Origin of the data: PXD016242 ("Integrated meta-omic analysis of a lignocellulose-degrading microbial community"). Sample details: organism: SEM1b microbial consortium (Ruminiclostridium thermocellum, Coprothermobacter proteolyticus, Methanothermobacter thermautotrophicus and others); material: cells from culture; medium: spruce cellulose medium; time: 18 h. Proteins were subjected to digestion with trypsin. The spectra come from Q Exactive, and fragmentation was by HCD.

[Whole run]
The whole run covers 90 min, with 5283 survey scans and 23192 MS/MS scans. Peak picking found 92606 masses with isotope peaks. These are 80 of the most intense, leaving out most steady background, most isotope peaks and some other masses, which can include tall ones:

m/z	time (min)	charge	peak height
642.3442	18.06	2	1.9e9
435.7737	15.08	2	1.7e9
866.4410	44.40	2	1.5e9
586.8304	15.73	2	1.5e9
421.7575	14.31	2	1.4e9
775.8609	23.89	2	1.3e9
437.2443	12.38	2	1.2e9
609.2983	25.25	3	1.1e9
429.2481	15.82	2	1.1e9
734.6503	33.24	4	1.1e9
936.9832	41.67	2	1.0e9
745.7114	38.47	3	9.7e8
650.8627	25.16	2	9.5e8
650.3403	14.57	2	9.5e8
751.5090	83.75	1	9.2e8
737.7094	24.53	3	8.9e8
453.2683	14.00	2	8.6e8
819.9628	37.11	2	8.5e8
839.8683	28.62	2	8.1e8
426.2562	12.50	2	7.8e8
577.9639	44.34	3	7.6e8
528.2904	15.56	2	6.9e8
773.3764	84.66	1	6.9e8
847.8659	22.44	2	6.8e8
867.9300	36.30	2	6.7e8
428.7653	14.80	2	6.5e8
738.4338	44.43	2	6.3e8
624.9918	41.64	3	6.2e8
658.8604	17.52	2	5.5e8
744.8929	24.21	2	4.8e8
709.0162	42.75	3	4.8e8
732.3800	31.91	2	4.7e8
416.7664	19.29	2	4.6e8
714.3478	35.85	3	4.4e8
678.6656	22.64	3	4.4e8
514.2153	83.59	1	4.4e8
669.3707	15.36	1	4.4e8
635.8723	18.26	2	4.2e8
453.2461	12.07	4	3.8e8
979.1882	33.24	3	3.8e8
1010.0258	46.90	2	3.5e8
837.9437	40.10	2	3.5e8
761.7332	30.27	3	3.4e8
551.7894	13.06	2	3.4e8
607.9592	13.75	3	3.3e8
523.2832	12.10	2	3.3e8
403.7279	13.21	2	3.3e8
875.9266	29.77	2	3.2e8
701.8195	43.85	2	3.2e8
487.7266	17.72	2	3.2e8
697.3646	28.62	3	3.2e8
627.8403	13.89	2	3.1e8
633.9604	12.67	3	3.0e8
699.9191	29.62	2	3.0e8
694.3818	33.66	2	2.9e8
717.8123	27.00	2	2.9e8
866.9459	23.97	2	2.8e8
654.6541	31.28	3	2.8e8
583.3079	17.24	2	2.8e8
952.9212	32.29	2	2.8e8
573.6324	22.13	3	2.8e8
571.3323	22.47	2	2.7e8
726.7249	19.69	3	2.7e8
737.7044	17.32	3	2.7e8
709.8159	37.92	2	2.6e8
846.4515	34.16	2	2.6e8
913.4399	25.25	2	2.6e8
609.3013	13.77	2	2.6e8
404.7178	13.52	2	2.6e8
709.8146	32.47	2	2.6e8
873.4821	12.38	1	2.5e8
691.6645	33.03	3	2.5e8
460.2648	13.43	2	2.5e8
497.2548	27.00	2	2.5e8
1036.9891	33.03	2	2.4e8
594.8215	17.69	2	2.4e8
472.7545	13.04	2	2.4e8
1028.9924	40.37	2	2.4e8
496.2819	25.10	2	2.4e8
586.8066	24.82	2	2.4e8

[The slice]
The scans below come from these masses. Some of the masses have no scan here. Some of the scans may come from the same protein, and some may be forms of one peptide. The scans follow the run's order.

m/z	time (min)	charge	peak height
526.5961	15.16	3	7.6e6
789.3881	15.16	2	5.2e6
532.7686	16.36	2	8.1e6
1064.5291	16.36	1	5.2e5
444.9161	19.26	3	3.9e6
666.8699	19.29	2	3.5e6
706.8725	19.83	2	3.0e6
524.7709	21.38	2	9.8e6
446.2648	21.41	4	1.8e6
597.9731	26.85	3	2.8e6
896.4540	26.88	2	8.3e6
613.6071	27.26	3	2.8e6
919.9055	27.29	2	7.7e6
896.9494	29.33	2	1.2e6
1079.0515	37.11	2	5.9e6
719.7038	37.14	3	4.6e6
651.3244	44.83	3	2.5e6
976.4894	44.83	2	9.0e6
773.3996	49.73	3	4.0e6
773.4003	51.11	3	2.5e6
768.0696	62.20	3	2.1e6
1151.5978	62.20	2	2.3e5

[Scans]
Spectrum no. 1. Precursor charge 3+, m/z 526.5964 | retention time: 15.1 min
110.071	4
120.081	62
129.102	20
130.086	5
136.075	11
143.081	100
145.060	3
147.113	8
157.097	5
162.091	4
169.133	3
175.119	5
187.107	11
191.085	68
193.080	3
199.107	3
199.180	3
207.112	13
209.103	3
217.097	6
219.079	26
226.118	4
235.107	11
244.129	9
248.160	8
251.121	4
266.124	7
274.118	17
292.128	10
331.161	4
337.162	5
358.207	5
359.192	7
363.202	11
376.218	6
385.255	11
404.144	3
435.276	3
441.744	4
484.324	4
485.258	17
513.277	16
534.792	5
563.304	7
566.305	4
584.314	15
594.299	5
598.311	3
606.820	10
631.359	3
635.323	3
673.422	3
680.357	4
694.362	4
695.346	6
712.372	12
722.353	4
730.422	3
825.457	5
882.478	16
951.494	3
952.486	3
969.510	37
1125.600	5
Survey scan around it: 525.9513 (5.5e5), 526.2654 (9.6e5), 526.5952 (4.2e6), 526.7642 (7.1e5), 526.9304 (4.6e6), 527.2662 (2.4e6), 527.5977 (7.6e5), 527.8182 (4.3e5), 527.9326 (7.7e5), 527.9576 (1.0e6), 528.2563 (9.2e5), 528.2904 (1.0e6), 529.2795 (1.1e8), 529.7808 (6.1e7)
ID: SMFSGVSGLQAHQTK [0.99]
Peak identities:
110.071	4	imm. H
120.081	62	imm. F
129.102	20	y1-18
130.086	5	y1-17
136.075	11	?
143.081	100	?
145.060	3	internal SG
147.113	8	y1
157.097	5	internal GV
162.091	4	?
169.133	3	?
175.119	5	?
187.107	11	internal VS
191.085	68	a2
193.080	3	?
199.107	3	?
199.180	3	?
207.112	13	internal FS-28
209.103	3	internal AH
217.097	6	internal FS-18
219.079	26	b2
226.118	4	internal SGV-18
235.107	11	internal FS
244.129	9	internal SGV
248.160	8	y2
251.121	4	?
266.124	7	internal HQ
274.118	17	internal FSG-18
292.128	10	internal FSG
331.161	4	internal SGVS
337.162	5	internal QAH
358.207	5	y3-18
359.192	7	y3-17
363.202	11	?
376.218	6	y3
385.255	11	?
404.144	3	?
435.276	3	?
441.744	4	y8^2
484.324	4	?
485.258	17	y9^2
513.277	16	y4
534.792	5	y10^2
563.304	7	y11^2
566.305	4	y5-18
584.314	15	y5
594.299	5	?
598.311	3	y12-17^2
606.820	10	y12^2
631.359	3	?
635.323	3	?
673.422	3	?
680.357	4	y13^2
694.362	4	y6-18
695.346	6	y6-17
712.372	12	y6
722.353	4	?
730.422	3	?
825.457	5	y7
882.478	16	y8
951.494	3	y9-18
952.486	3	y9-17
969.510	37	y9
1125.600	5	y11

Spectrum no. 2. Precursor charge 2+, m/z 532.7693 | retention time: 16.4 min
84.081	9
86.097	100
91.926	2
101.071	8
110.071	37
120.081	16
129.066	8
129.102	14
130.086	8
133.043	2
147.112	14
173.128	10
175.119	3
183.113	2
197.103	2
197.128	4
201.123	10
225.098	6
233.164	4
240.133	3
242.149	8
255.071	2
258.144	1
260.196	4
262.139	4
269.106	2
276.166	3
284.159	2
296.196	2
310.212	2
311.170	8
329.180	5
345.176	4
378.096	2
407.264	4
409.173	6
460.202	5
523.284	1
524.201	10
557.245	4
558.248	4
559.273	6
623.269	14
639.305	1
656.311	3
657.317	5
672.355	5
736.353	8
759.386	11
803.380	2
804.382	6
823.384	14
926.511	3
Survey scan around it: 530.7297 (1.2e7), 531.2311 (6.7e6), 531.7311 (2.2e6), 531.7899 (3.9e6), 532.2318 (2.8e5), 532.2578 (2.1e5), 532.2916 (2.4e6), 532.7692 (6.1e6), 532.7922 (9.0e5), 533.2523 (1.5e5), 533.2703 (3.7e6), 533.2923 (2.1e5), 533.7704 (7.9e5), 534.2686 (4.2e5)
ID: GALSLVDM(+15.99)DK [0.99]
Peak identities:
84.081	9	imm. K-17
86.097	100	imm. L/I
91.926	2	?
101.071	8	a2
110.071	37	?
120.081	16	?
129.066	8	b2
129.102	14	y1-18
130.086	8	y1-17
133.043	2	?
147.112	14	y1
173.128	10	internal LS-28
175.119	3	?
183.113	2	internal LS-18
197.103	2	?
197.128	4	?
201.123	10	internal LS
225.098	6	?
233.164	4	?
240.133	3	?
242.149	8	b3
255.071	2	?
258.144	1	?
260.196	4	?
262.139	4	y2
269.106	2	?
276.166	3	?
284.159	2	?
296.196	2	?
310.212	2	?
311.170	8	b4-18
329.180	5	b4
345.176	4	y3-64
378.096	2	internal DM(+15.99)D
407.264	4	?
409.173	6	y3
460.202	5	y4-64
523.284	1	?
524.201	10	y4
557.245	4	?
558.248	4	?
559.273	6	y5-64
623.269	14	y5
639.305	1	?
656.311	3	?
657.317	5	?
672.355	5	y6-64
736.353	8	y6
759.386	11	y7-64
803.380	2	?
804.382	6	?
823.384	14	y7
926.511	3	?
Apparently also in the isolation window: HSFNAVFLK [z=2] - b2 (225.10), y2 (260.20), y3 (407.26), b5 (557.25), b6 (656.31), b7 (803.38)

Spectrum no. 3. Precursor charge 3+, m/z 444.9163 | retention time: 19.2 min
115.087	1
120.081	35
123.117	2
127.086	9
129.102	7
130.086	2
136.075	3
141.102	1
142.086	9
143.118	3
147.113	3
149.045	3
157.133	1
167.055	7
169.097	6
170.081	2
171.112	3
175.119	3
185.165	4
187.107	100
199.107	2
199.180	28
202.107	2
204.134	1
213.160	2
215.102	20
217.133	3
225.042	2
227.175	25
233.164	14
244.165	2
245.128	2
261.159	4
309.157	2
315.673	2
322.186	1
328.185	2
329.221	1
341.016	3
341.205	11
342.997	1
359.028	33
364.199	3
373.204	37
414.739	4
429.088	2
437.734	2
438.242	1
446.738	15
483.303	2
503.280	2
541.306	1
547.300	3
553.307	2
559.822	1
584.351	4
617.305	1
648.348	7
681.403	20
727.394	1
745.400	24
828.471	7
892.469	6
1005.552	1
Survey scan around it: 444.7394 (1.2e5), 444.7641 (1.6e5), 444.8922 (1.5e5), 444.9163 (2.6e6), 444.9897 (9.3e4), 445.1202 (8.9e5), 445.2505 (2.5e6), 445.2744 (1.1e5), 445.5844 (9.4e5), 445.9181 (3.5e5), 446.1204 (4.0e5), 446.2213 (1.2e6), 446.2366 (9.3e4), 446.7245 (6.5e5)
ID: DVILFPTM(+15.99)RPK [0.90]
Peak identities:
115.087	1	?
120.081	35	imm. F
123.117	2	?
127.086	9	?
129.102	7	y1-18
130.086	2	y1-17
136.075	3	?
141.102	1	?
142.086	9	?
143.118	3	?
147.113	3	y1
149.045	3	?
157.133	1	?
167.055	7	?
169.097	6	?
170.081	2	?
171.112	3	internal PT-28
175.119	3	?
185.165	4	internal VI-28
187.107	100	a2
199.107	2	internal PT
199.180	28	internal IL-28
202.107	2	?
204.134	1	?
213.160	2	internal VI
215.102	20	b2
217.133	3	internal FP-28
225.042	2	?
227.175	25	internal IL
233.164	14	internal LF-28
244.165	2	y2
245.128	2	internal FP
261.159	4	internal LF
309.157	2	?
315.673	2	y5-18^2
322.186	1	?
328.185	2	b3
329.221	1	?
341.016	3	?
341.205	11	y6-64^2
342.997	1	?
359.028	33	?
364.199	3	y6-18^2
373.204	37	y6^2
414.739	4	y7-64^2
429.088	2	?
437.734	2	y7-18^2
438.242	1	?
446.738	15	y7^2
483.303	2	y4-64
503.280	2	y8^2
541.306	1	?
547.300	3	y4
553.307	2	?
559.822	1	y9^2
584.351	4	y5-64
617.305	1	?
648.348	7	y5
681.403	20	y6-64
727.394	1	y6-18
745.400	24	y6
828.471	7	y7-64
892.469	6	y7
1005.552	1	y8

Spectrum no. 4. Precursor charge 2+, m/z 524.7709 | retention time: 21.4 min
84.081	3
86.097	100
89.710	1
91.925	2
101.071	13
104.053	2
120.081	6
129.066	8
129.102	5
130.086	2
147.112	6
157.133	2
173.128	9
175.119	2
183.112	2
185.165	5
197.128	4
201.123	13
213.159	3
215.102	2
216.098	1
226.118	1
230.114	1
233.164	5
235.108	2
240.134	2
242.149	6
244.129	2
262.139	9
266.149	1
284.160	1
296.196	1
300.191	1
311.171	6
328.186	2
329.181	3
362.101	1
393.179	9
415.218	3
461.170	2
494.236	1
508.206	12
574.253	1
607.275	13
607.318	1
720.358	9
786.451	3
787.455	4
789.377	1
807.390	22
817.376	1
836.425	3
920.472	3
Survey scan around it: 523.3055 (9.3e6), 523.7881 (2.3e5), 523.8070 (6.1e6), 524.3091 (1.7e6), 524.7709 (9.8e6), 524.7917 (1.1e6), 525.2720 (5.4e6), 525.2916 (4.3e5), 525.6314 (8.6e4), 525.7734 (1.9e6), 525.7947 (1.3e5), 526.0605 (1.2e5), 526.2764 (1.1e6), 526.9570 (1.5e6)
Compared with scan 2, the neutral mass is about 16.00 Da lighter. Recurring here: that scan's b2, b3, b4, y1 and y2. Shifted by that mass: that scan's y3 to 393.18, y4 to 508.21, y5 to 607.28, y6 to 720.36, y7 to 807.39.
ID: GALSLVDMDK [0.99]
Peak identities:
84.081	3	imm. K-17
86.097	100	imm. L/I
89.710	1	?
91.925	2	?
101.071	13	a2
104.053	2	imm. M
120.081	6	?
129.066	8	b2
129.102	5	y1-18
130.086	2	y1-17
147.112	6	y1
157.133	2	?
173.128	9	internal LS-28
175.119	2	?
183.112	2	internal LS-18
185.165	5	internal LV-28
197.128	4	?
201.123	13	internal LS
213.159	3	internal LV
215.102	2	internal VD
216.098	1	?
226.118	1	?
230.114	1	?
233.164	5	?
235.108	2	?
240.134	2	?
242.149	6	b3
244.129	2	y2-18
262.139	9	y2
266.149	1	?
284.160	1	?
296.196	1	?
300.191	1	internal SLV
311.171	6	b4-18
328.186	2	internal LVD
329.181	3	b4
362.101	1	internal DMD
393.179	9	y3
415.218	3	internal SLVD
461.170	2	internal VDMD
494.236	1	?
508.206	12	y4
574.253	1	?
607.275	13	y5
607.318	1	?
720.358	9	y6
786.451	3	?
787.455	4	?
789.377	1	y7-18
807.390	22	y7
817.376	1	?
836.425	3	?
920.472	3	y8

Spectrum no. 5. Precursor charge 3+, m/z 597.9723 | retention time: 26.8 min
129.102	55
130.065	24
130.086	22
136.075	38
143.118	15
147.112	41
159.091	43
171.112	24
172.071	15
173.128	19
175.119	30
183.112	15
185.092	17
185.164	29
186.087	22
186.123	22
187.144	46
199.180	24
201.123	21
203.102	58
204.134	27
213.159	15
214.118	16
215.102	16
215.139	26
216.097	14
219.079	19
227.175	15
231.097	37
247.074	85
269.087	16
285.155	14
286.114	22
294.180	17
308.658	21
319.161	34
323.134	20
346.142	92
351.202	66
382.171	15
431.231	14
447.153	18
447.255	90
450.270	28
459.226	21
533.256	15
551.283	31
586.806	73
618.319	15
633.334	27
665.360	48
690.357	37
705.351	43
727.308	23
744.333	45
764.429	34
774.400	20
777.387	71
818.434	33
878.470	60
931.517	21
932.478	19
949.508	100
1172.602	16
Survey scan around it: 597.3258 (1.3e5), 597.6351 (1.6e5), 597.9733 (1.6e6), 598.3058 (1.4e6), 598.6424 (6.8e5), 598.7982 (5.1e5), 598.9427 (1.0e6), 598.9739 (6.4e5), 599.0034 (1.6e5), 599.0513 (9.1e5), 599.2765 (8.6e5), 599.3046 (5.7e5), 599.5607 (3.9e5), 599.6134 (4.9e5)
ID: MDVIGNNVANVNTVGFK [0.99]
Peak identities:
129.102	55	y1-18
130.065	24	?
130.086	22	y1-17
136.075	38	?
143.118	15	?
147.112	41	y1
159.091	43	?
171.112	24	?
172.071	15	?
173.128	19	?
175.119	30	?
183.112	15	?
185.092	17	?
185.164	29	?
186.087	22	?
186.123	22	?
187.144	46	?
199.180	24	?
201.123	21	?
203.102	58	?
204.134	27	?
213.159	15	?
214.118	16	?
215.102	16	?
215.139	26	?
216.097	14	?
219.079	19	a2
227.175	15	?
231.097	37	?
247.074	85	b2
269.087	16	?
285.155	14	internal IGN
286.114	22	internal GNN
294.180	17	y2
308.658	21	?
319.161	34	?
323.134	20	?
346.142	92	b3
351.202	66	y3
382.171	15	?
431.231	14	y8-17^2
447.153	18	?
447.255	90	?
450.270	28	y4
459.226	21	b4
533.256	15	?
551.283	31	?
586.806	73	?
618.319	15	?
633.334	27	?
665.360	48	y6
690.357	37	?
705.351	43	?
727.308	23	b7-17
744.333	45	b7
764.429	34	y7
774.400	20	?
777.387	71	?
818.434	33	?
878.470	60	y8
931.517	21	?
932.478	19	y9-17
949.508	100	y9
1172.602	16	?

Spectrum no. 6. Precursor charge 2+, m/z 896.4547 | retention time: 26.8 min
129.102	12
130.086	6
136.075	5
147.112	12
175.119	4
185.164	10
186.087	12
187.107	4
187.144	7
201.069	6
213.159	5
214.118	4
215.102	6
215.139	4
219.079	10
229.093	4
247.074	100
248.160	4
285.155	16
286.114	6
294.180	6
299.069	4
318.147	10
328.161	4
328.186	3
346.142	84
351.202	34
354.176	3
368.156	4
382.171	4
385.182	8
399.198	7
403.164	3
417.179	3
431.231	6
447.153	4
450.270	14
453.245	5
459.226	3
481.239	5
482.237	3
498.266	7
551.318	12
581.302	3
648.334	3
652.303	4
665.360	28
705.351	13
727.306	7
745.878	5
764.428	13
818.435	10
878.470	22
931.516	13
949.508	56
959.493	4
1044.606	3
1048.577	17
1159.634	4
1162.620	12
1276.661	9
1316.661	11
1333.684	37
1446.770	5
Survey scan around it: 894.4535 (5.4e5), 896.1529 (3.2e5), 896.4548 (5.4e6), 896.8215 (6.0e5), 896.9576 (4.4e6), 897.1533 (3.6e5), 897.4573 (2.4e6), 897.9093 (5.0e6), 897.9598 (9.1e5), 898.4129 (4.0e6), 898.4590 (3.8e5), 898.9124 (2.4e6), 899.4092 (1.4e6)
The same neutral mass as scan 5, in a different charge state and at about the same time. Recurring here: scan 5's y1, y2, y3, y4, y6, y7, y8 and y9.
ID: MDVIGNNVANVNTVGFK [0.99]
Peak identities:
129.102	12	y1-18
130.086	6	y1-17
136.075	5	?
147.112	12	y1
175.119	4	?
185.164	10	internal VI-28
186.087	12	internal AN
187.107	4	internal DV-28
187.144	7	?
201.069	6	?
213.159	5	internal VI
214.118	4	internal NV
215.102	6	internal DV
215.139	4	?
219.079	10	a2
229.093	4	internal NN
247.074	100	b2
248.160	4	?
285.155	16	internal IGN
286.114	6	internal GNN
294.180	6	y2
299.069	4	?
318.147	10	a3
328.161	4	internal NNV
328.186	3	internal DVI
346.142	84	b3
351.202	34	y3
354.176	3	?
368.156	4	?
382.171	4	?
385.182	8	internal GNNV
399.198	7	internal IGNN
403.164	3	?
417.179	3	?
431.231	6	a4
447.153	4	?
450.270	14	y4
453.245	5	?
459.226	3	b4
481.239	5	?
482.237	3	?
498.266	7	?
551.318	12	y5
581.302	3	?
648.334	3	y6-17
652.303	4	?
665.360	28	y6
705.351	13	?
727.306	7	b7-17
745.878	5	?
764.428	13	y7
818.435	10	?
878.470	22	y8
931.516	13	?
949.508	56	y9
959.493	4	?
1044.606	3	?
1048.577	17	y10
1159.634	4	?
1162.620	12	y11
1276.661	9	y12
1316.661	11	y13-17
1333.684	37	y13
1446.770	5	y14

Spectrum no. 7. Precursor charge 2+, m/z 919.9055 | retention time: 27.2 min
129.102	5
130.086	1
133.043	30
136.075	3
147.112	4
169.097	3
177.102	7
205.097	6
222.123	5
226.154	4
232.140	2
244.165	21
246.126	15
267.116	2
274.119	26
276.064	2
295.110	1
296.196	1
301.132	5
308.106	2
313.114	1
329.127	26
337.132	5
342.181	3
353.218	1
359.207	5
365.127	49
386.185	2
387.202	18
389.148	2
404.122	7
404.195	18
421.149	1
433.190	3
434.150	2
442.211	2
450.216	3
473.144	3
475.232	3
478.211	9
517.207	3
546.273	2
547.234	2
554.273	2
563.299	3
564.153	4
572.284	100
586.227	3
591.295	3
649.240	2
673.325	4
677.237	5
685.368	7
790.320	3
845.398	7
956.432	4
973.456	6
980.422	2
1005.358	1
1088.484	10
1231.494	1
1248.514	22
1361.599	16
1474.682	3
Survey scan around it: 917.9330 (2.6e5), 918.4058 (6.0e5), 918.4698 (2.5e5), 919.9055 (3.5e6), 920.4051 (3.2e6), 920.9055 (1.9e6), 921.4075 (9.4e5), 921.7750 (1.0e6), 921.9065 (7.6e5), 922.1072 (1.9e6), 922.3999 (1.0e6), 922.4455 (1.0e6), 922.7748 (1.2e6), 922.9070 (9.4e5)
ID: GFC(+57.02)ILC(+57.02)DQC(+57.02)IPAC(+57.02)PK [0.99]
Peak identities:
129.102	5	y1-18
130.086	1	y1-17
133.043	30	imm. C(cam)
136.075	3	?
147.112	4	y1
169.097	3	internal PA
177.102	7	a2
205.097	6	b2
222.123	5	?
226.154	4	y2-18
232.140	2	?
244.165	21	y2
246.126	15	internal C(+57.02)I-28
267.116	2	?
274.119	26	internal C(+57.02)I
276.064	2	internal C(+57.02)D
295.110	1	?
296.196	1	?
301.132	5	?
308.106	2	internal FC(+57.02)
313.114	1	?
329.127	26	internal PAC(+57.02)
337.132	5	a3
342.181	3	?
353.218	1	?
359.207	5	?
365.127	49	b3
386.185	2	y3-18
387.202	18	internal C(+57.02)IL
389.148	2	internal LC(+57.02)D
404.122	7	internal C(+57.02)DQ
404.195	18	y3
421.149	1	?
433.190	3	?
434.150	2	?
442.211	2	internal C(+57.02)IPA
450.216	3	a4
473.144	3	?
475.232	3	y4
478.211	9	b4
517.207	3	internal LC(+57.02)DQ
546.273	2	?
547.234	2	internal C(+57.02)ILC(+57.02)
554.273	2	?
563.299	3	a5
564.153	4	internal C(+57.02)DQC(+57.02)
572.284	100	y5
586.227	3	?
591.295	3	b5
649.240	2	?
673.325	4	?
677.237	5	?
685.368	7	y6
790.320	3	?
845.398	7	y7
956.432	4	y8-17
973.456	6	y8
980.422	2	?
1005.358	1	?
1088.484	10	y9
1231.494	1	y10-17
1248.514	22	y10
1361.599	16	y11
1474.682	3	y12

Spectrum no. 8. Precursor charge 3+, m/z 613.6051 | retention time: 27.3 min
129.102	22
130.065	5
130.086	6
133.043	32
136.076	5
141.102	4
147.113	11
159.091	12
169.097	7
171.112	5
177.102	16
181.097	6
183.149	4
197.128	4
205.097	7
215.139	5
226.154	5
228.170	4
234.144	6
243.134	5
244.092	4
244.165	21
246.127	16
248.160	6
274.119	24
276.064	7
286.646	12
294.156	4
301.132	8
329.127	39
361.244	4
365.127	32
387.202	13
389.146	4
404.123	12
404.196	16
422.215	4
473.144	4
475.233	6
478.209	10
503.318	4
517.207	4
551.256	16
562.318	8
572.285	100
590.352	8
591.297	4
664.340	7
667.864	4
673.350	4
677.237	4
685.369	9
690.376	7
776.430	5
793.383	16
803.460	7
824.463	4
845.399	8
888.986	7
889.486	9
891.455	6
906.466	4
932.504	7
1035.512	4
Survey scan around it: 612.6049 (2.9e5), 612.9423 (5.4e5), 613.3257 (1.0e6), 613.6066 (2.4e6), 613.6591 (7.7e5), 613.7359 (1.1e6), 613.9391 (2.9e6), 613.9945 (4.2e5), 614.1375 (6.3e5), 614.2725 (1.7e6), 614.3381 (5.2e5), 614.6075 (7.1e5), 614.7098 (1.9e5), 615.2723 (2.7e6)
The same neutral mass as scan 7, at another charge and at about the same time. Recurring here: scan 7's b5, y1, y2, y3, y4, y5, y6 and y7.
ID: GFC(+57.02)ILC(+57.02)DQC(+57.02)IPAC(+57.02)PK [0.99]
Peak identities:
129.102	22	y1-18
130.065	5	?
130.086	6	y1-17
133.043	32	imm. C(cam)
136.076	5	?
141.102	4	?
147.113	11	y1
159.091	12	?
169.097	7	?
171.112	5	?
177.102	16	a2
181.097	6	?
183.149	4	?
197.128	4	?
205.097	7	b2
215.139	5	?
226.154	5	y2-18
228.170	4	?
234.144	6	?
243.134	5	?
244.092	4	?
244.165	21	y2
246.127	16	?
248.160	6	?
274.119	24	?
276.064	7	?
286.646	12	y5^2
294.156	4	?
301.132	8	?
329.127	39	internal PAC(+57.02)
361.244	4	?
365.127	32	b3
387.202	13	internal C(+57.02)IL
389.146	4	internal LC(+57.02)D
404.123	12	internal C(+57.02)DQ
404.196	16	y3
422.215	4	?
473.144	4	?
475.233	6	y4
478.209	10	b4
503.318	4	?
517.207	4	internal LC(+57.02)DQ
551.256	16	?
562.318	8	?
572.285	100	y5
590.352	8	?
591.297	4	b5
664.340	7	?
667.864	4	?
673.350	4	?
677.237	4	?
685.369	9	y6
690.376	7	?
776.430	5	?
793.383	16	?
803.460	7	?
824.463	4	?
845.399	8	y7
888.986	7	?
889.486	9	?
891.455	6	?
906.466	4	?
932.504	7	?
1035.512	4	?

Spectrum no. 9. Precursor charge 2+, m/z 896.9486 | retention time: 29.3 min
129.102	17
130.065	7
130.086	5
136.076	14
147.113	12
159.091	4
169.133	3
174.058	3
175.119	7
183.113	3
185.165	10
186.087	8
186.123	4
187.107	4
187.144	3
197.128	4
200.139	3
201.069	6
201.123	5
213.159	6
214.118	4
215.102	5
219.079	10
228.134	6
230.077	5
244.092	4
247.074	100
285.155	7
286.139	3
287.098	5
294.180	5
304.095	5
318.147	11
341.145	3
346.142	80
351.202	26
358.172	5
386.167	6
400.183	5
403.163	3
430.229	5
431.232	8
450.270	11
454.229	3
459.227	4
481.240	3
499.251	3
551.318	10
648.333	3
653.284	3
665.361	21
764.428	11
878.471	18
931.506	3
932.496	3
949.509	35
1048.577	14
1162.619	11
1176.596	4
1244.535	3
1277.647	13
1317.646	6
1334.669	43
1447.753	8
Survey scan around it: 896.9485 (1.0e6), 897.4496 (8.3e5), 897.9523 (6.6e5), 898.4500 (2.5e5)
Against scan 5, this peptide measures about 0.99 Da heavier. The peaks in common include that scan's y1, y2, y3, y4, y6, y7, y8 and y9.
ID: MDVIGN(+0.98)NVANVNTVGFK [0.95]
Peak identities:
129.102	17	y1-18
130.065	7	?
130.086	5	y1-17
136.076	14	?
147.113	12	y1
159.091	4	?
169.133	3	?
174.058	3	?
175.119	7	?
183.113	3	internal TV-18
185.165	10	internal VI-28
186.087	8	internal AN
186.123	4	internal NV-28
187.107	4	internal DV-28
187.144	3	?
197.128	4	?
200.139	3	?
201.069	6	?
201.123	5	internal TV
213.159	6	internal VI
214.118	4	internal NV
215.102	5	internal DV
219.079	10	a2
228.134	6	?
230.077	5	internal N(+0.98)N
244.092	4	?
247.074	100	b2
285.155	7	internal NVA
286.139	3	internal IGN(+0.98)
287.098	5	internal GN(+0.98)N
294.180	5	y2
304.095	5	?
318.147	11	a3
341.145	3	?
346.142	80	b3
351.202	26	y3
358.172	5	?
386.167	6	internal GN(+0.98)NV
400.183	5	internal IGN(+0.98)N
403.163	3	?
430.229	5	?
431.232	8	a4
450.270	11	y4
454.229	3	?
459.227	4	b4
481.240	3	?
499.251	3	?
551.318	10	y5
648.333	3	y6-17
653.284	3	?
665.361	21	y6
764.428	11	y7
878.471	18	y8
931.506	3	y9-18
932.496	3	?
949.509	35	y9
1048.577	14	y10
1162.619	11	y11
1176.596	4	?
1244.535	3	?
1277.647	13	y12
1317.646	6	y13-17
1334.669	43	y13
1447.753	8	y14

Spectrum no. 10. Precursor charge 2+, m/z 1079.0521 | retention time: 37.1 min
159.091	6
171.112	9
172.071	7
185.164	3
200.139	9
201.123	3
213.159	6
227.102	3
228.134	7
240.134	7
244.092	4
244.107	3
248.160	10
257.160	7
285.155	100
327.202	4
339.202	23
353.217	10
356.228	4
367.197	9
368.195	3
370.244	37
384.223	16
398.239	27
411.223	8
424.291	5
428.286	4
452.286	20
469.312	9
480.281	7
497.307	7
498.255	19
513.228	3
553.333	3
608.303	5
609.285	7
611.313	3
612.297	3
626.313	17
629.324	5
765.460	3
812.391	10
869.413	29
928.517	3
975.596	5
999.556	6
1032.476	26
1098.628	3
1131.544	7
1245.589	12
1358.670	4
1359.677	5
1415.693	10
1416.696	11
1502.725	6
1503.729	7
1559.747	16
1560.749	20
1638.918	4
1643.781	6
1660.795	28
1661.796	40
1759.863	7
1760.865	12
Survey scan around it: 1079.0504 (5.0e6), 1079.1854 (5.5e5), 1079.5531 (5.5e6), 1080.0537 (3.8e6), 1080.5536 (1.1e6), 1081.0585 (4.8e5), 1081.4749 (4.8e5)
ID: LGNLVTGSGLNVYGWQSYTK [0.99]
Peak identities:
159.091	6	imm. W
171.112	9	b2
172.071	7	internal GN
185.164	3	internal LV-28
200.139	9	internal NL-28
201.123	3	internal VT
213.159	6	internal LV
227.102	3	?
228.134	7	internal NL
240.134	7	?
244.092	4	?
244.107	3	internal GW
248.160	10	y2
257.160	7	a3
285.155	100	b3
327.202	4	internal NLV
339.202	23	?
353.217	10	?
356.228	4	?
367.197	9	?
368.195	3	?
370.244	37	a4
384.223	16	internal GNLV
398.239	27	b4
411.223	8	y3
424.291	5	?
428.286	4	?
452.286	20	?
469.312	9	a5
480.281	7	b5-17
497.307	7	b5
498.255	19	y4
513.228	3	?
553.333	3	?
608.303	5	y5-18
609.285	7	y5-17
611.313	3	?
612.297	3	?
626.313	17	y5
629.324	5	?
765.460	3	?
812.391	10	y6
869.413	29	y7
928.517	3	?
975.596	5	?
999.556	6	?
1032.476	26	y8
1098.628	3	?
1131.544	7	y9
1245.589	12	y10
1358.670	4	y11
1359.677	5	y11+i
1415.693	10	y12
1416.696	11	y12+i
1502.725	6	y13
1503.729	7	y13+i
1559.747	16	y14
1560.749	20	y14+i
1638.918	4	?
1643.781	6	y15-17
1660.795	28	y15
1661.796	40	y15+i
1759.863	7	y16
1760.865	12	y16+i

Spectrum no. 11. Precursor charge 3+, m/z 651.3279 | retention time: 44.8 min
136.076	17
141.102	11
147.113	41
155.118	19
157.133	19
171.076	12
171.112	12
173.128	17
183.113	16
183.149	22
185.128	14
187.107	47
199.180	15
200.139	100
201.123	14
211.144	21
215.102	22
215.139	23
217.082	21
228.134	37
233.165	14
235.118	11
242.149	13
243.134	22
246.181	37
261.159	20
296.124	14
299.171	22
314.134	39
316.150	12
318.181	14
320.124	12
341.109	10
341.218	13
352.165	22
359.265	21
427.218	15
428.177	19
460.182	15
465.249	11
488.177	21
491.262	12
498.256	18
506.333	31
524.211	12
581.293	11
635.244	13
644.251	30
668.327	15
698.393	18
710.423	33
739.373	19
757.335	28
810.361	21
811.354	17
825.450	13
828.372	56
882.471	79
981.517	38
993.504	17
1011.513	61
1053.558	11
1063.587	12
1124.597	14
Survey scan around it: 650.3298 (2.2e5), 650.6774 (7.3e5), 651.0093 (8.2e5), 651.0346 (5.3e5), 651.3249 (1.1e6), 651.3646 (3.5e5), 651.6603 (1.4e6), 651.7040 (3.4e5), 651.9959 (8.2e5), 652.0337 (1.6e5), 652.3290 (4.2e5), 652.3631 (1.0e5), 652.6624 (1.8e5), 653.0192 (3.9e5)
ID: TDNPTDLAIEGDGFFIVK [0.99]
Peak identities:
136.076	17	?
141.102	11	?
147.113	41	y1
155.118	19	?
157.133	19	?
171.076	12	?
171.112	12	?
173.128	17	?
183.113	16	?
183.149	22	?
185.128	14	?
187.107	47	?
199.180	15	?
200.139	100	?
201.123	14	?
211.144	21	?
215.102	22	?
215.139	23	?
217.082	21	b2
228.134	37	?
233.165	14	?
235.118	11	?
242.149	13	?
243.134	22	?
246.181	37	y2
261.159	20	?
296.124	14	internal PTD-18
299.171	22	?
314.134	39	internal PTD
316.150	12	?
318.181	14	?
320.124	12	internal DGF
341.109	10	?
341.218	13	?
352.165	22	internal GFF
359.265	21	y3
427.218	15	internal PTDL
428.177	19	b4
460.182	15	?
465.249	11	internal GFFI
488.177	21	?
491.262	12	?
498.256	18	internal PTDLA
506.333	31	y4
524.211	12	?
581.293	11	?
635.244	13	?
644.251	30	b6
668.327	15	?
698.393	18	?
710.423	33	y6
739.373	19	?
757.335	28	b7
810.361	21	b8-18
811.354	17	?
825.450	13	y7
828.372	56	b8
882.471	79	y8
981.517	38	?
993.504	17	y9-18
1011.513	61	y9
1053.558	11	?
1063.587	12	?
1124.597	14	y10

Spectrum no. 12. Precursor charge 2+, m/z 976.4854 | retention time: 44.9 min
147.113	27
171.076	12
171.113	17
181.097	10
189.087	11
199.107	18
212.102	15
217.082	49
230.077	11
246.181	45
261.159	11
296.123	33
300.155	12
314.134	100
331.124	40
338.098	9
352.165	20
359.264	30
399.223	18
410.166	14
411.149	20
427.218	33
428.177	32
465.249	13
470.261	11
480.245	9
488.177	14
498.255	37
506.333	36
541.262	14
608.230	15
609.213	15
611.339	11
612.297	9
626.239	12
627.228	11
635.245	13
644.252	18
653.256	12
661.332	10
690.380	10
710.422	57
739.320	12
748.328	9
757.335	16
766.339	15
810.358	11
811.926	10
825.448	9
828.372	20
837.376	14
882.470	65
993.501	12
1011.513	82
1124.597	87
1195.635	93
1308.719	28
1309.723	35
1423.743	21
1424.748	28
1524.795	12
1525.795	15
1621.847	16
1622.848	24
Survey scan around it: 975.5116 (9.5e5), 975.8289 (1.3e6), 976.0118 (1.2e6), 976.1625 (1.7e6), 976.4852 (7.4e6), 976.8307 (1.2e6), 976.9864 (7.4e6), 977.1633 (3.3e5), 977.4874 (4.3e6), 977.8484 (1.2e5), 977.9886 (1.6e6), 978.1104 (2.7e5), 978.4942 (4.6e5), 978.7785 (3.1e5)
Same neutral mass as scan 11, in a different charge state and at about the same time. Shared peaks include that scan's y2, y3, y4, y6, y7, y8, y9 and y10.
ID: TDNPTDLAIEGDGFFIVK [0.99]
Peak identities:
147.113	27	y1
171.076	12	?
171.113	17	internal PT-28
181.097	10	internal PT-18
189.087	11	a2
199.107	18	internal PT
212.102	15	internal NP
217.082	49	b2
230.077	11	internal DN
246.181	45	y2
261.159	11	internal FI
296.123	33	internal PTD-18
300.155	12	internal DLA
314.134	100	internal PTD
331.124	40	b3
338.098	9	?
352.165	20	internal GFF
359.264	30	y3
399.223	18	?
410.166	14	b4-18
411.149	20	b4-17
427.218	33	internal PTDL
428.177	32	b4
465.249	13	internal GFFI
470.261	11	?
480.245	9	?
488.177	14	?
498.255	37	internal PTDLA
506.333	36	y4
541.262	14	?
608.230	15	?
609.213	15	?
611.339	11	internal PTDLAI
612.297	9	?
626.239	12	b6-18
627.228	11	b6-17
635.245	13	?
644.252	18	b6
653.256	12	?
661.332	10	?
690.380	10	?
710.422	57	y6
739.320	12	b7-18
748.328	9	?
757.335	16	b7
766.339	15	?
810.358	11	b8-18
811.926	10	?
825.448	9	y7
828.372	20	b8
837.376	14	?
882.470	65	y8
993.501	12	y9-18
1011.513	82	y9
1124.597	87	y10
1195.635	93	y11
1308.719	28	y12
1309.723	35	y12+i
1423.743	21	y13
1424.748	28	y13+i
1524.795	12	y14
1525.795	15	y14+i
1621.847	16	y15
1622.848	24	y15+i

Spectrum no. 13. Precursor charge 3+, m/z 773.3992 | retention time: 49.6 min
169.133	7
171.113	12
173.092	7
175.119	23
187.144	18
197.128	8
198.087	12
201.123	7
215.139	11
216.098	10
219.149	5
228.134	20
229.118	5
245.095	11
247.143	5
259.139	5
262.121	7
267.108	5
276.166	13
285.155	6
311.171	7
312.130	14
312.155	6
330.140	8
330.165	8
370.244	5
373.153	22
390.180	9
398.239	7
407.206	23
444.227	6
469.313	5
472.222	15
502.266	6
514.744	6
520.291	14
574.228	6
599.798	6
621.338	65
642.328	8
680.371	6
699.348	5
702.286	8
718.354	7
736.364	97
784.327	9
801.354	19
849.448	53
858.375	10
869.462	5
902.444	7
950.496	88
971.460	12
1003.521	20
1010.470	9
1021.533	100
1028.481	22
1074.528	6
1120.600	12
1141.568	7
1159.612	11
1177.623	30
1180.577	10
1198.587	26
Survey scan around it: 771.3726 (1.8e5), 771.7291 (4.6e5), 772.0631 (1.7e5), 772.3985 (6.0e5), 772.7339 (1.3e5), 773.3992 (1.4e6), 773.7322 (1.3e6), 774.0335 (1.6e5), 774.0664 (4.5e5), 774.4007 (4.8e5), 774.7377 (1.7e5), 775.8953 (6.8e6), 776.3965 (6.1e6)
ID: GGTNPM(+15.99)QVGLGLGVATIDTLMTR [0.99]
Peak identities:
169.133	7	?
171.113	12	internal GL
173.092	7	internal AT
175.119	23	y1
187.144	18	internal TI-28
197.128	8	internal TI-18
198.087	12	b3-18
201.123	7	internal ID-28
215.139	11	internal TI
216.098	10	b3
219.149	5	?
228.134	20	internal QV
229.118	5	internal ID
245.095	11	internal PM(+15.99)
247.143	5	?
259.139	5	y2-17
262.121	7	?
267.108	5	?
276.166	13	y2
285.155	6	internal QVG
311.171	7	y5^2
312.130	14	b4-18
312.155	6	internal TID-18
330.140	8	b4
330.165	8	internal TID
370.244	5	?
373.153	22	internal PM(+15.99)Q
390.180	9	y3-17
398.239	7	internal QVGL
407.206	23	y3
444.227	6	?
469.313	5	?
472.222	15	internal PM(+15.99)QV
502.266	6	y9-18^2
514.744	6	?
520.291	14	y4
574.228	6	b6
599.798	6	?
621.338	65	y5
642.328	8	internal PM(+15.99)QVGL
680.371	6	?
699.348	5	?
702.286	8	b7
718.354	7	y6-18
736.364	97	y6
784.327	9	b8-17
801.354	19	b8
849.448	53	y7
858.375	10	b9
869.462	5	?
902.444	7	?
950.496	88	y8
971.460	12	b10
1003.521	20	y9-18
1010.470	9	b11-18
1021.533	100	y9
1028.481	22	b11
1074.528	6	?
1120.600	12	y10
1141.568	7	b12
1159.612	11	y11-18
1177.623	30	y11
1180.577	10	b13-18
1198.587	26	b13

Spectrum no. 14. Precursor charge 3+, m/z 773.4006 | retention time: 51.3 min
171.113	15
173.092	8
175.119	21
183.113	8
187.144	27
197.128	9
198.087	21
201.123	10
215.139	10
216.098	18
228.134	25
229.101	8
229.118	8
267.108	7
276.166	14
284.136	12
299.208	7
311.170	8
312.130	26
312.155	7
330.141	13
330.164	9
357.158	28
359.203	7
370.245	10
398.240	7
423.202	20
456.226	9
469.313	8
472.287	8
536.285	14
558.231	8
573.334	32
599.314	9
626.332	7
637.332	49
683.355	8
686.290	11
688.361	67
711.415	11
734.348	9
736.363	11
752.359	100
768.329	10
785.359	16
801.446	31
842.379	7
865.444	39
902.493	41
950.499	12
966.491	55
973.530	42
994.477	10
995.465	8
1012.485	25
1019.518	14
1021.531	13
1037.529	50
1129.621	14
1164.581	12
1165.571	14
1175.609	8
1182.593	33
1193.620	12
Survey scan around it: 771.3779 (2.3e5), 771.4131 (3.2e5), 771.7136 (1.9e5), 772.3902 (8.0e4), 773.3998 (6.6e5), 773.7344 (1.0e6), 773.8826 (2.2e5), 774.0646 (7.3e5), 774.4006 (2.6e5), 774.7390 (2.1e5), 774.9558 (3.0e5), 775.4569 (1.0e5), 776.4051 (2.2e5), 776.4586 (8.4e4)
Same precursor as scan 13, but 2 min later. A modification may sit on another residue here, which would move the fragments between the two sites. Shared peaks include that scan's b3, b4, y1 and y2.
ID: GGTNPMQVGLGLGVATIDTLM(+15.99)TR [0.99]
Peak identities:
171.113	15	internal GL
173.092	8	internal AT
175.119	21	y1
183.113	8	?
187.144	27	internal TI-28
197.128	9	internal TI-18
198.087	21	b3-18
201.123	10	internal ID-28
215.139	10	internal TI
216.098	18	b3
228.134	25	internal QV
229.101	8	internal PM
229.118	8	internal ID
267.108	7	?
276.166	14	y2
284.136	12	?
299.208	7	?
311.170	8	?
312.130	26	b4-18
312.155	7	internal TID-18
330.141	13	b4
330.164	9	internal TID
357.158	28	internal PMQ
359.203	7	y3-64
370.245	10	?
398.240	7	internal QVGL
423.202	20	y3
456.226	9	internal PMQV
469.313	8	?
472.287	8	y4-64
536.285	14	y4
558.231	8	b6
573.334	32	y5-64
599.314	9	?
626.332	7	internal PMQVGL
637.332	49	y5
683.355	8	?
686.290	11	b7
688.361	67	y6-64
711.415	11	?
734.348	9	y6-18
736.363	11	?
752.359	100	y6
768.329	10	b8-17
785.359	16	b8
801.446	31	y7-64
842.379	7	b9
865.444	39	y7
902.493	41	y8-64
950.499	12	?
966.491	55	y8
973.530	42	y9-64
994.477	10	b11-18
995.465	8	b11-17
1012.485	25	b11
1019.518	14	y9-18
1021.531	13	?
1037.529	50	y9
1129.621	14	y11-64
1164.581	12	b13-18
1165.571	14	b13-17
1175.609	8	y11-18
1182.593	33	b13
1193.620	12	y11

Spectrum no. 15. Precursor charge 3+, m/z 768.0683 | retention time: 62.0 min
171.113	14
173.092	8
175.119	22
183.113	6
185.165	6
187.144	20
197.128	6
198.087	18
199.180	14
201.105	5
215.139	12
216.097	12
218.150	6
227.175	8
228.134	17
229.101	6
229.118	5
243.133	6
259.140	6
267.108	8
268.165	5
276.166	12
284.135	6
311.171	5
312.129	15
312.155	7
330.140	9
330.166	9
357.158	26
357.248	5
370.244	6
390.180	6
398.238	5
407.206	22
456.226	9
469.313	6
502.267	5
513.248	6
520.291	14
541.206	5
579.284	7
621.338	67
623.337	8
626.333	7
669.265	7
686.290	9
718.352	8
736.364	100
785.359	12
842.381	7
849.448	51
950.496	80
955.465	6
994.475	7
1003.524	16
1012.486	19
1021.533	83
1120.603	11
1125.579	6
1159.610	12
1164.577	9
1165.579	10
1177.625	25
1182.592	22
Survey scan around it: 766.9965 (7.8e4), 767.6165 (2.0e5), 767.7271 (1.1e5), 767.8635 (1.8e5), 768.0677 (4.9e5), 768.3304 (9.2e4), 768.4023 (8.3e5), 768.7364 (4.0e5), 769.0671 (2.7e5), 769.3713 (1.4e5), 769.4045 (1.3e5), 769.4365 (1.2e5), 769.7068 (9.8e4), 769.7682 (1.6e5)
Compared with scan 13, the neutral mass is about 15.99 Da lighter. Recurring here: scan 13's y5, y5^2, y6, y7, y8, y9, y10 and y11. Moved by the same mass: scan 13's b7 to 686.29, b8 to 785.36, b9 to 842.38, b10 to 955.47, b11 to 1012.49.
ID: GGTNPMQVGLGLGVATIDTLMTR [0.99]
Peak identities:
171.113	14	internal GL
173.092	8	internal AT
175.119	22	y1
183.113	6	?
185.165	6	?
187.144	20	internal TI-28
197.128	6	internal TI-18
198.087	18	b3-18
199.180	14	?
201.105	5	internal PM-28
215.139	12	internal TI
216.097	12	b3
218.150	6	?
227.175	8	?
228.134	17	internal QV
229.101	6	internal PM
229.118	5	internal ID
243.133	6	?
259.140	6	y2-17
267.108	8	?
268.165	5	?
276.166	12	y2
284.135	6	?
311.171	5	y5^2
312.129	15	b4-18
312.155	7	internal TID-18
330.140	9	b4
330.166	9	internal TID
357.158	26	internal PMQ
357.248	5	?
370.244	6	?
390.180	6	y3-17
398.238	5	internal QVGL
407.206	22	y3
456.226	9	internal PMQV
469.313	6	?
502.267	5	y9-18^2
513.248	6	internal PMQVG
520.291	14	y4
541.206	5	b6-17
579.284	7	?
621.338	67	y5
623.337	8	?
626.333	7	internal PMQVGL
669.265	7	b7-17
686.290	9	b7
718.352	8	y6-18
736.364	100	y6
785.359	12	b8
842.381	7	b9
849.448	51	y7
950.496	80	y8
955.465	6	b10
994.475	7	b11-18
1003.524	16	y9-18
1012.486	19	b11
1021.533	83	y9
1120.603	11	y10
1125.579	6	b12
1159.610	12	y11-18
1164.577	9	b13-18
1165.579	10	b13-18+i
1177.625	25	y11
1182.592	22	b13

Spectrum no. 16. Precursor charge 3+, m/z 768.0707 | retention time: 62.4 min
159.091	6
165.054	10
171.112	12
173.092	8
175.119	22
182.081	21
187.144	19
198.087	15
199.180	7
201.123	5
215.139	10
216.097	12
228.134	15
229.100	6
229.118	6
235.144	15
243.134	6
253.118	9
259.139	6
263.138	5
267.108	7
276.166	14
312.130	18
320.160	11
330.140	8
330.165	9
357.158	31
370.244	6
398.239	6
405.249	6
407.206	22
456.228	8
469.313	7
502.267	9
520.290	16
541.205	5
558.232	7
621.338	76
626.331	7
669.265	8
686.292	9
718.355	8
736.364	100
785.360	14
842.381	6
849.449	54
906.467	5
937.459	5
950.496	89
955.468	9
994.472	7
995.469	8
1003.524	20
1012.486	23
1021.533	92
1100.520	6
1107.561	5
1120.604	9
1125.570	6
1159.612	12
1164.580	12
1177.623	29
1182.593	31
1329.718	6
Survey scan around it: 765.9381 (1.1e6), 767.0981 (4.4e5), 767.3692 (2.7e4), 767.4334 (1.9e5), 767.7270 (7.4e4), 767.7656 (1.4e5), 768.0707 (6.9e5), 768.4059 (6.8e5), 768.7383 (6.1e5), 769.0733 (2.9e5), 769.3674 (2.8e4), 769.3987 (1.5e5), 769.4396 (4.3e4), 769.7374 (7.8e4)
The same precursor as scan 15 and at about the same time. Shared peaks include that scan's y4, y5, y6, y7, y8, y9, y10 and y11.
ID: GGTNPMQVGLGLGVATIDTLMTR [0.99]
Peak identities:
159.091	6	?
165.054	10	?
171.112	12	internal GL
173.092	8	internal AT
175.119	22	y1
182.081	21	?
187.144	19	internal TI-28
198.087	15	b3-18
199.180	7	?
201.123	5	internal ID-28
215.139	10	internal TI
216.097	12	b3
228.134	15	internal QV
229.100	6	internal PM
229.118	6	internal ID
235.144	15	?
243.134	6	?
253.118	9	?
259.139	6	y2-17
263.138	5	?
267.108	7	?
276.166	14	y2
312.130	18	b4-18
320.160	11	?
330.140	8	b4
330.165	9	internal TID
357.158	31	internal PMQ
370.244	6	?
398.239	6	internal QVGL
405.249	6	?
407.206	22	y3
456.228	8	internal PMQV
469.313	7	?
502.267	9	y9-18^2
520.290	16	y4
541.205	5	b6-17
558.232	7	b6
621.338	76	y5
626.331	7	internal PMQVGL
669.265	8	b7-17
686.292	9	b7
718.355	8	y6-18
736.364	100	y6
785.360	14	b8
842.381	6	b9
849.449	54	y7
906.467	5	?
937.459	5	b10-18
950.496	89	y8
955.468	9	b10
994.472	7	b11-18
995.469	8	b11-17
1003.524	20	y9-18
1012.486	23	b11
1021.533	92	y9
1100.520	6	?
1107.561	5	b12-18
1120.604	9	y10
1125.570	6	b12
1159.612	12	y11-18
1164.580	12	b13-18
1177.623	29	y11
1182.593	31	b13
1329.718	6	y13-18

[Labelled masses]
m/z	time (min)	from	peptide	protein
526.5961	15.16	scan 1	SMFSGVSGLQAHQTK	Flagellar hook protein FlgE (A3DCN3)
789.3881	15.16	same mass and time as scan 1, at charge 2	SMFSGVSGLQAHQTK	Flagellar hook protein FlgE (A3DCN3)
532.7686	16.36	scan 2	GALSLVDM(+15.99)DK	mvhB
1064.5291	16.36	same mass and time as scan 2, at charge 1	GALSLVDM(+15.99)DK	mvhB
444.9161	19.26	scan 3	DVILFPTM(+15.99)RPK	-
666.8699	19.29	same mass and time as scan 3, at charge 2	DVILFPTM(+15.99)RPK	-
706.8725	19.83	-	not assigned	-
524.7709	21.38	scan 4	GALSLVDMDK	mvhB
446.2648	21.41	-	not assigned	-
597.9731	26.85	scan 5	MDVIGNNVANVNTVGFK	Flagellar hook protein FlgE (A3DCN3)
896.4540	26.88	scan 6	MDVIGNNVANVNTVGFK	Flagellar hook protein FlgE (A3DCN3)
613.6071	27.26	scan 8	GFC(+57.02)ILC(+57.02)DQC(+57.02)IPAC(+57.02)PK	mvhB
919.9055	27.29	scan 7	GFC(+57.02)ILC(+57.02)DQC(+57.02)IPAC(+57.02)PK	mvhB
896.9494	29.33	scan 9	MDVIGN(+0.98)NVANVNTVGFK	Flagellar hook protein FlgE (A3DCN3)
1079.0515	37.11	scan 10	LGNLVTGSGLNVYGWQSYTK	Flagellar hook protein FlgE (A3DCN3)
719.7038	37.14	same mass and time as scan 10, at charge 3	LGNLVTGSGLNVYGWQSYTK	Flagellar hook protein FlgE (A3DCN3)
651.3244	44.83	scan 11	TDNPTDLAIEGDGFFIVK	Flagellar hook protein FlgE (A3DCN3)
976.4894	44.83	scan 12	TDNPTDLAIEGDGFFIVK	Flagellar hook protein FlgE (A3DCN3)
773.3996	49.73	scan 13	GGTNPM(+15.99)QVGLGLGVATIDTLMTR	Flagellar hook protein FlgE (A3DCN3)
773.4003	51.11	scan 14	GGTNPMQVGLGLGVATIDTLM(+15.99)TR	Flagellar hook protein FlgE (A3DCN3)
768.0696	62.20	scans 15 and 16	GGTNPMQVGLGLGVATIDTLMTR	Flagellar hook protein FlgE (A3DCN3)
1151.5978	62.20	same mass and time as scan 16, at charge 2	GGTNPMQVGLGLGVATIDTLMTR	Flagellar hook protein FlgE (A3DCN3)

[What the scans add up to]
- Scans 1, 5, 6, 9, 10, 11, 12, 13, 14, 15 and 16: 5 peptides of Flagellar hook protein FlgE (Cthe_0474, A3DCN3, Acetivibrio thermocellus). These scans cover residues 4-35, 62-84, 90-107 and 127-146 of its 440 residues.
- Scans 2, 4, 7 and 8: 2 peptides of Polyferredoxin protein MvhB (mvhB, Q50784, Methanothermobacter thermautotrophicus). These scans cover residues 338-347 and 392-406 of its 412 residues.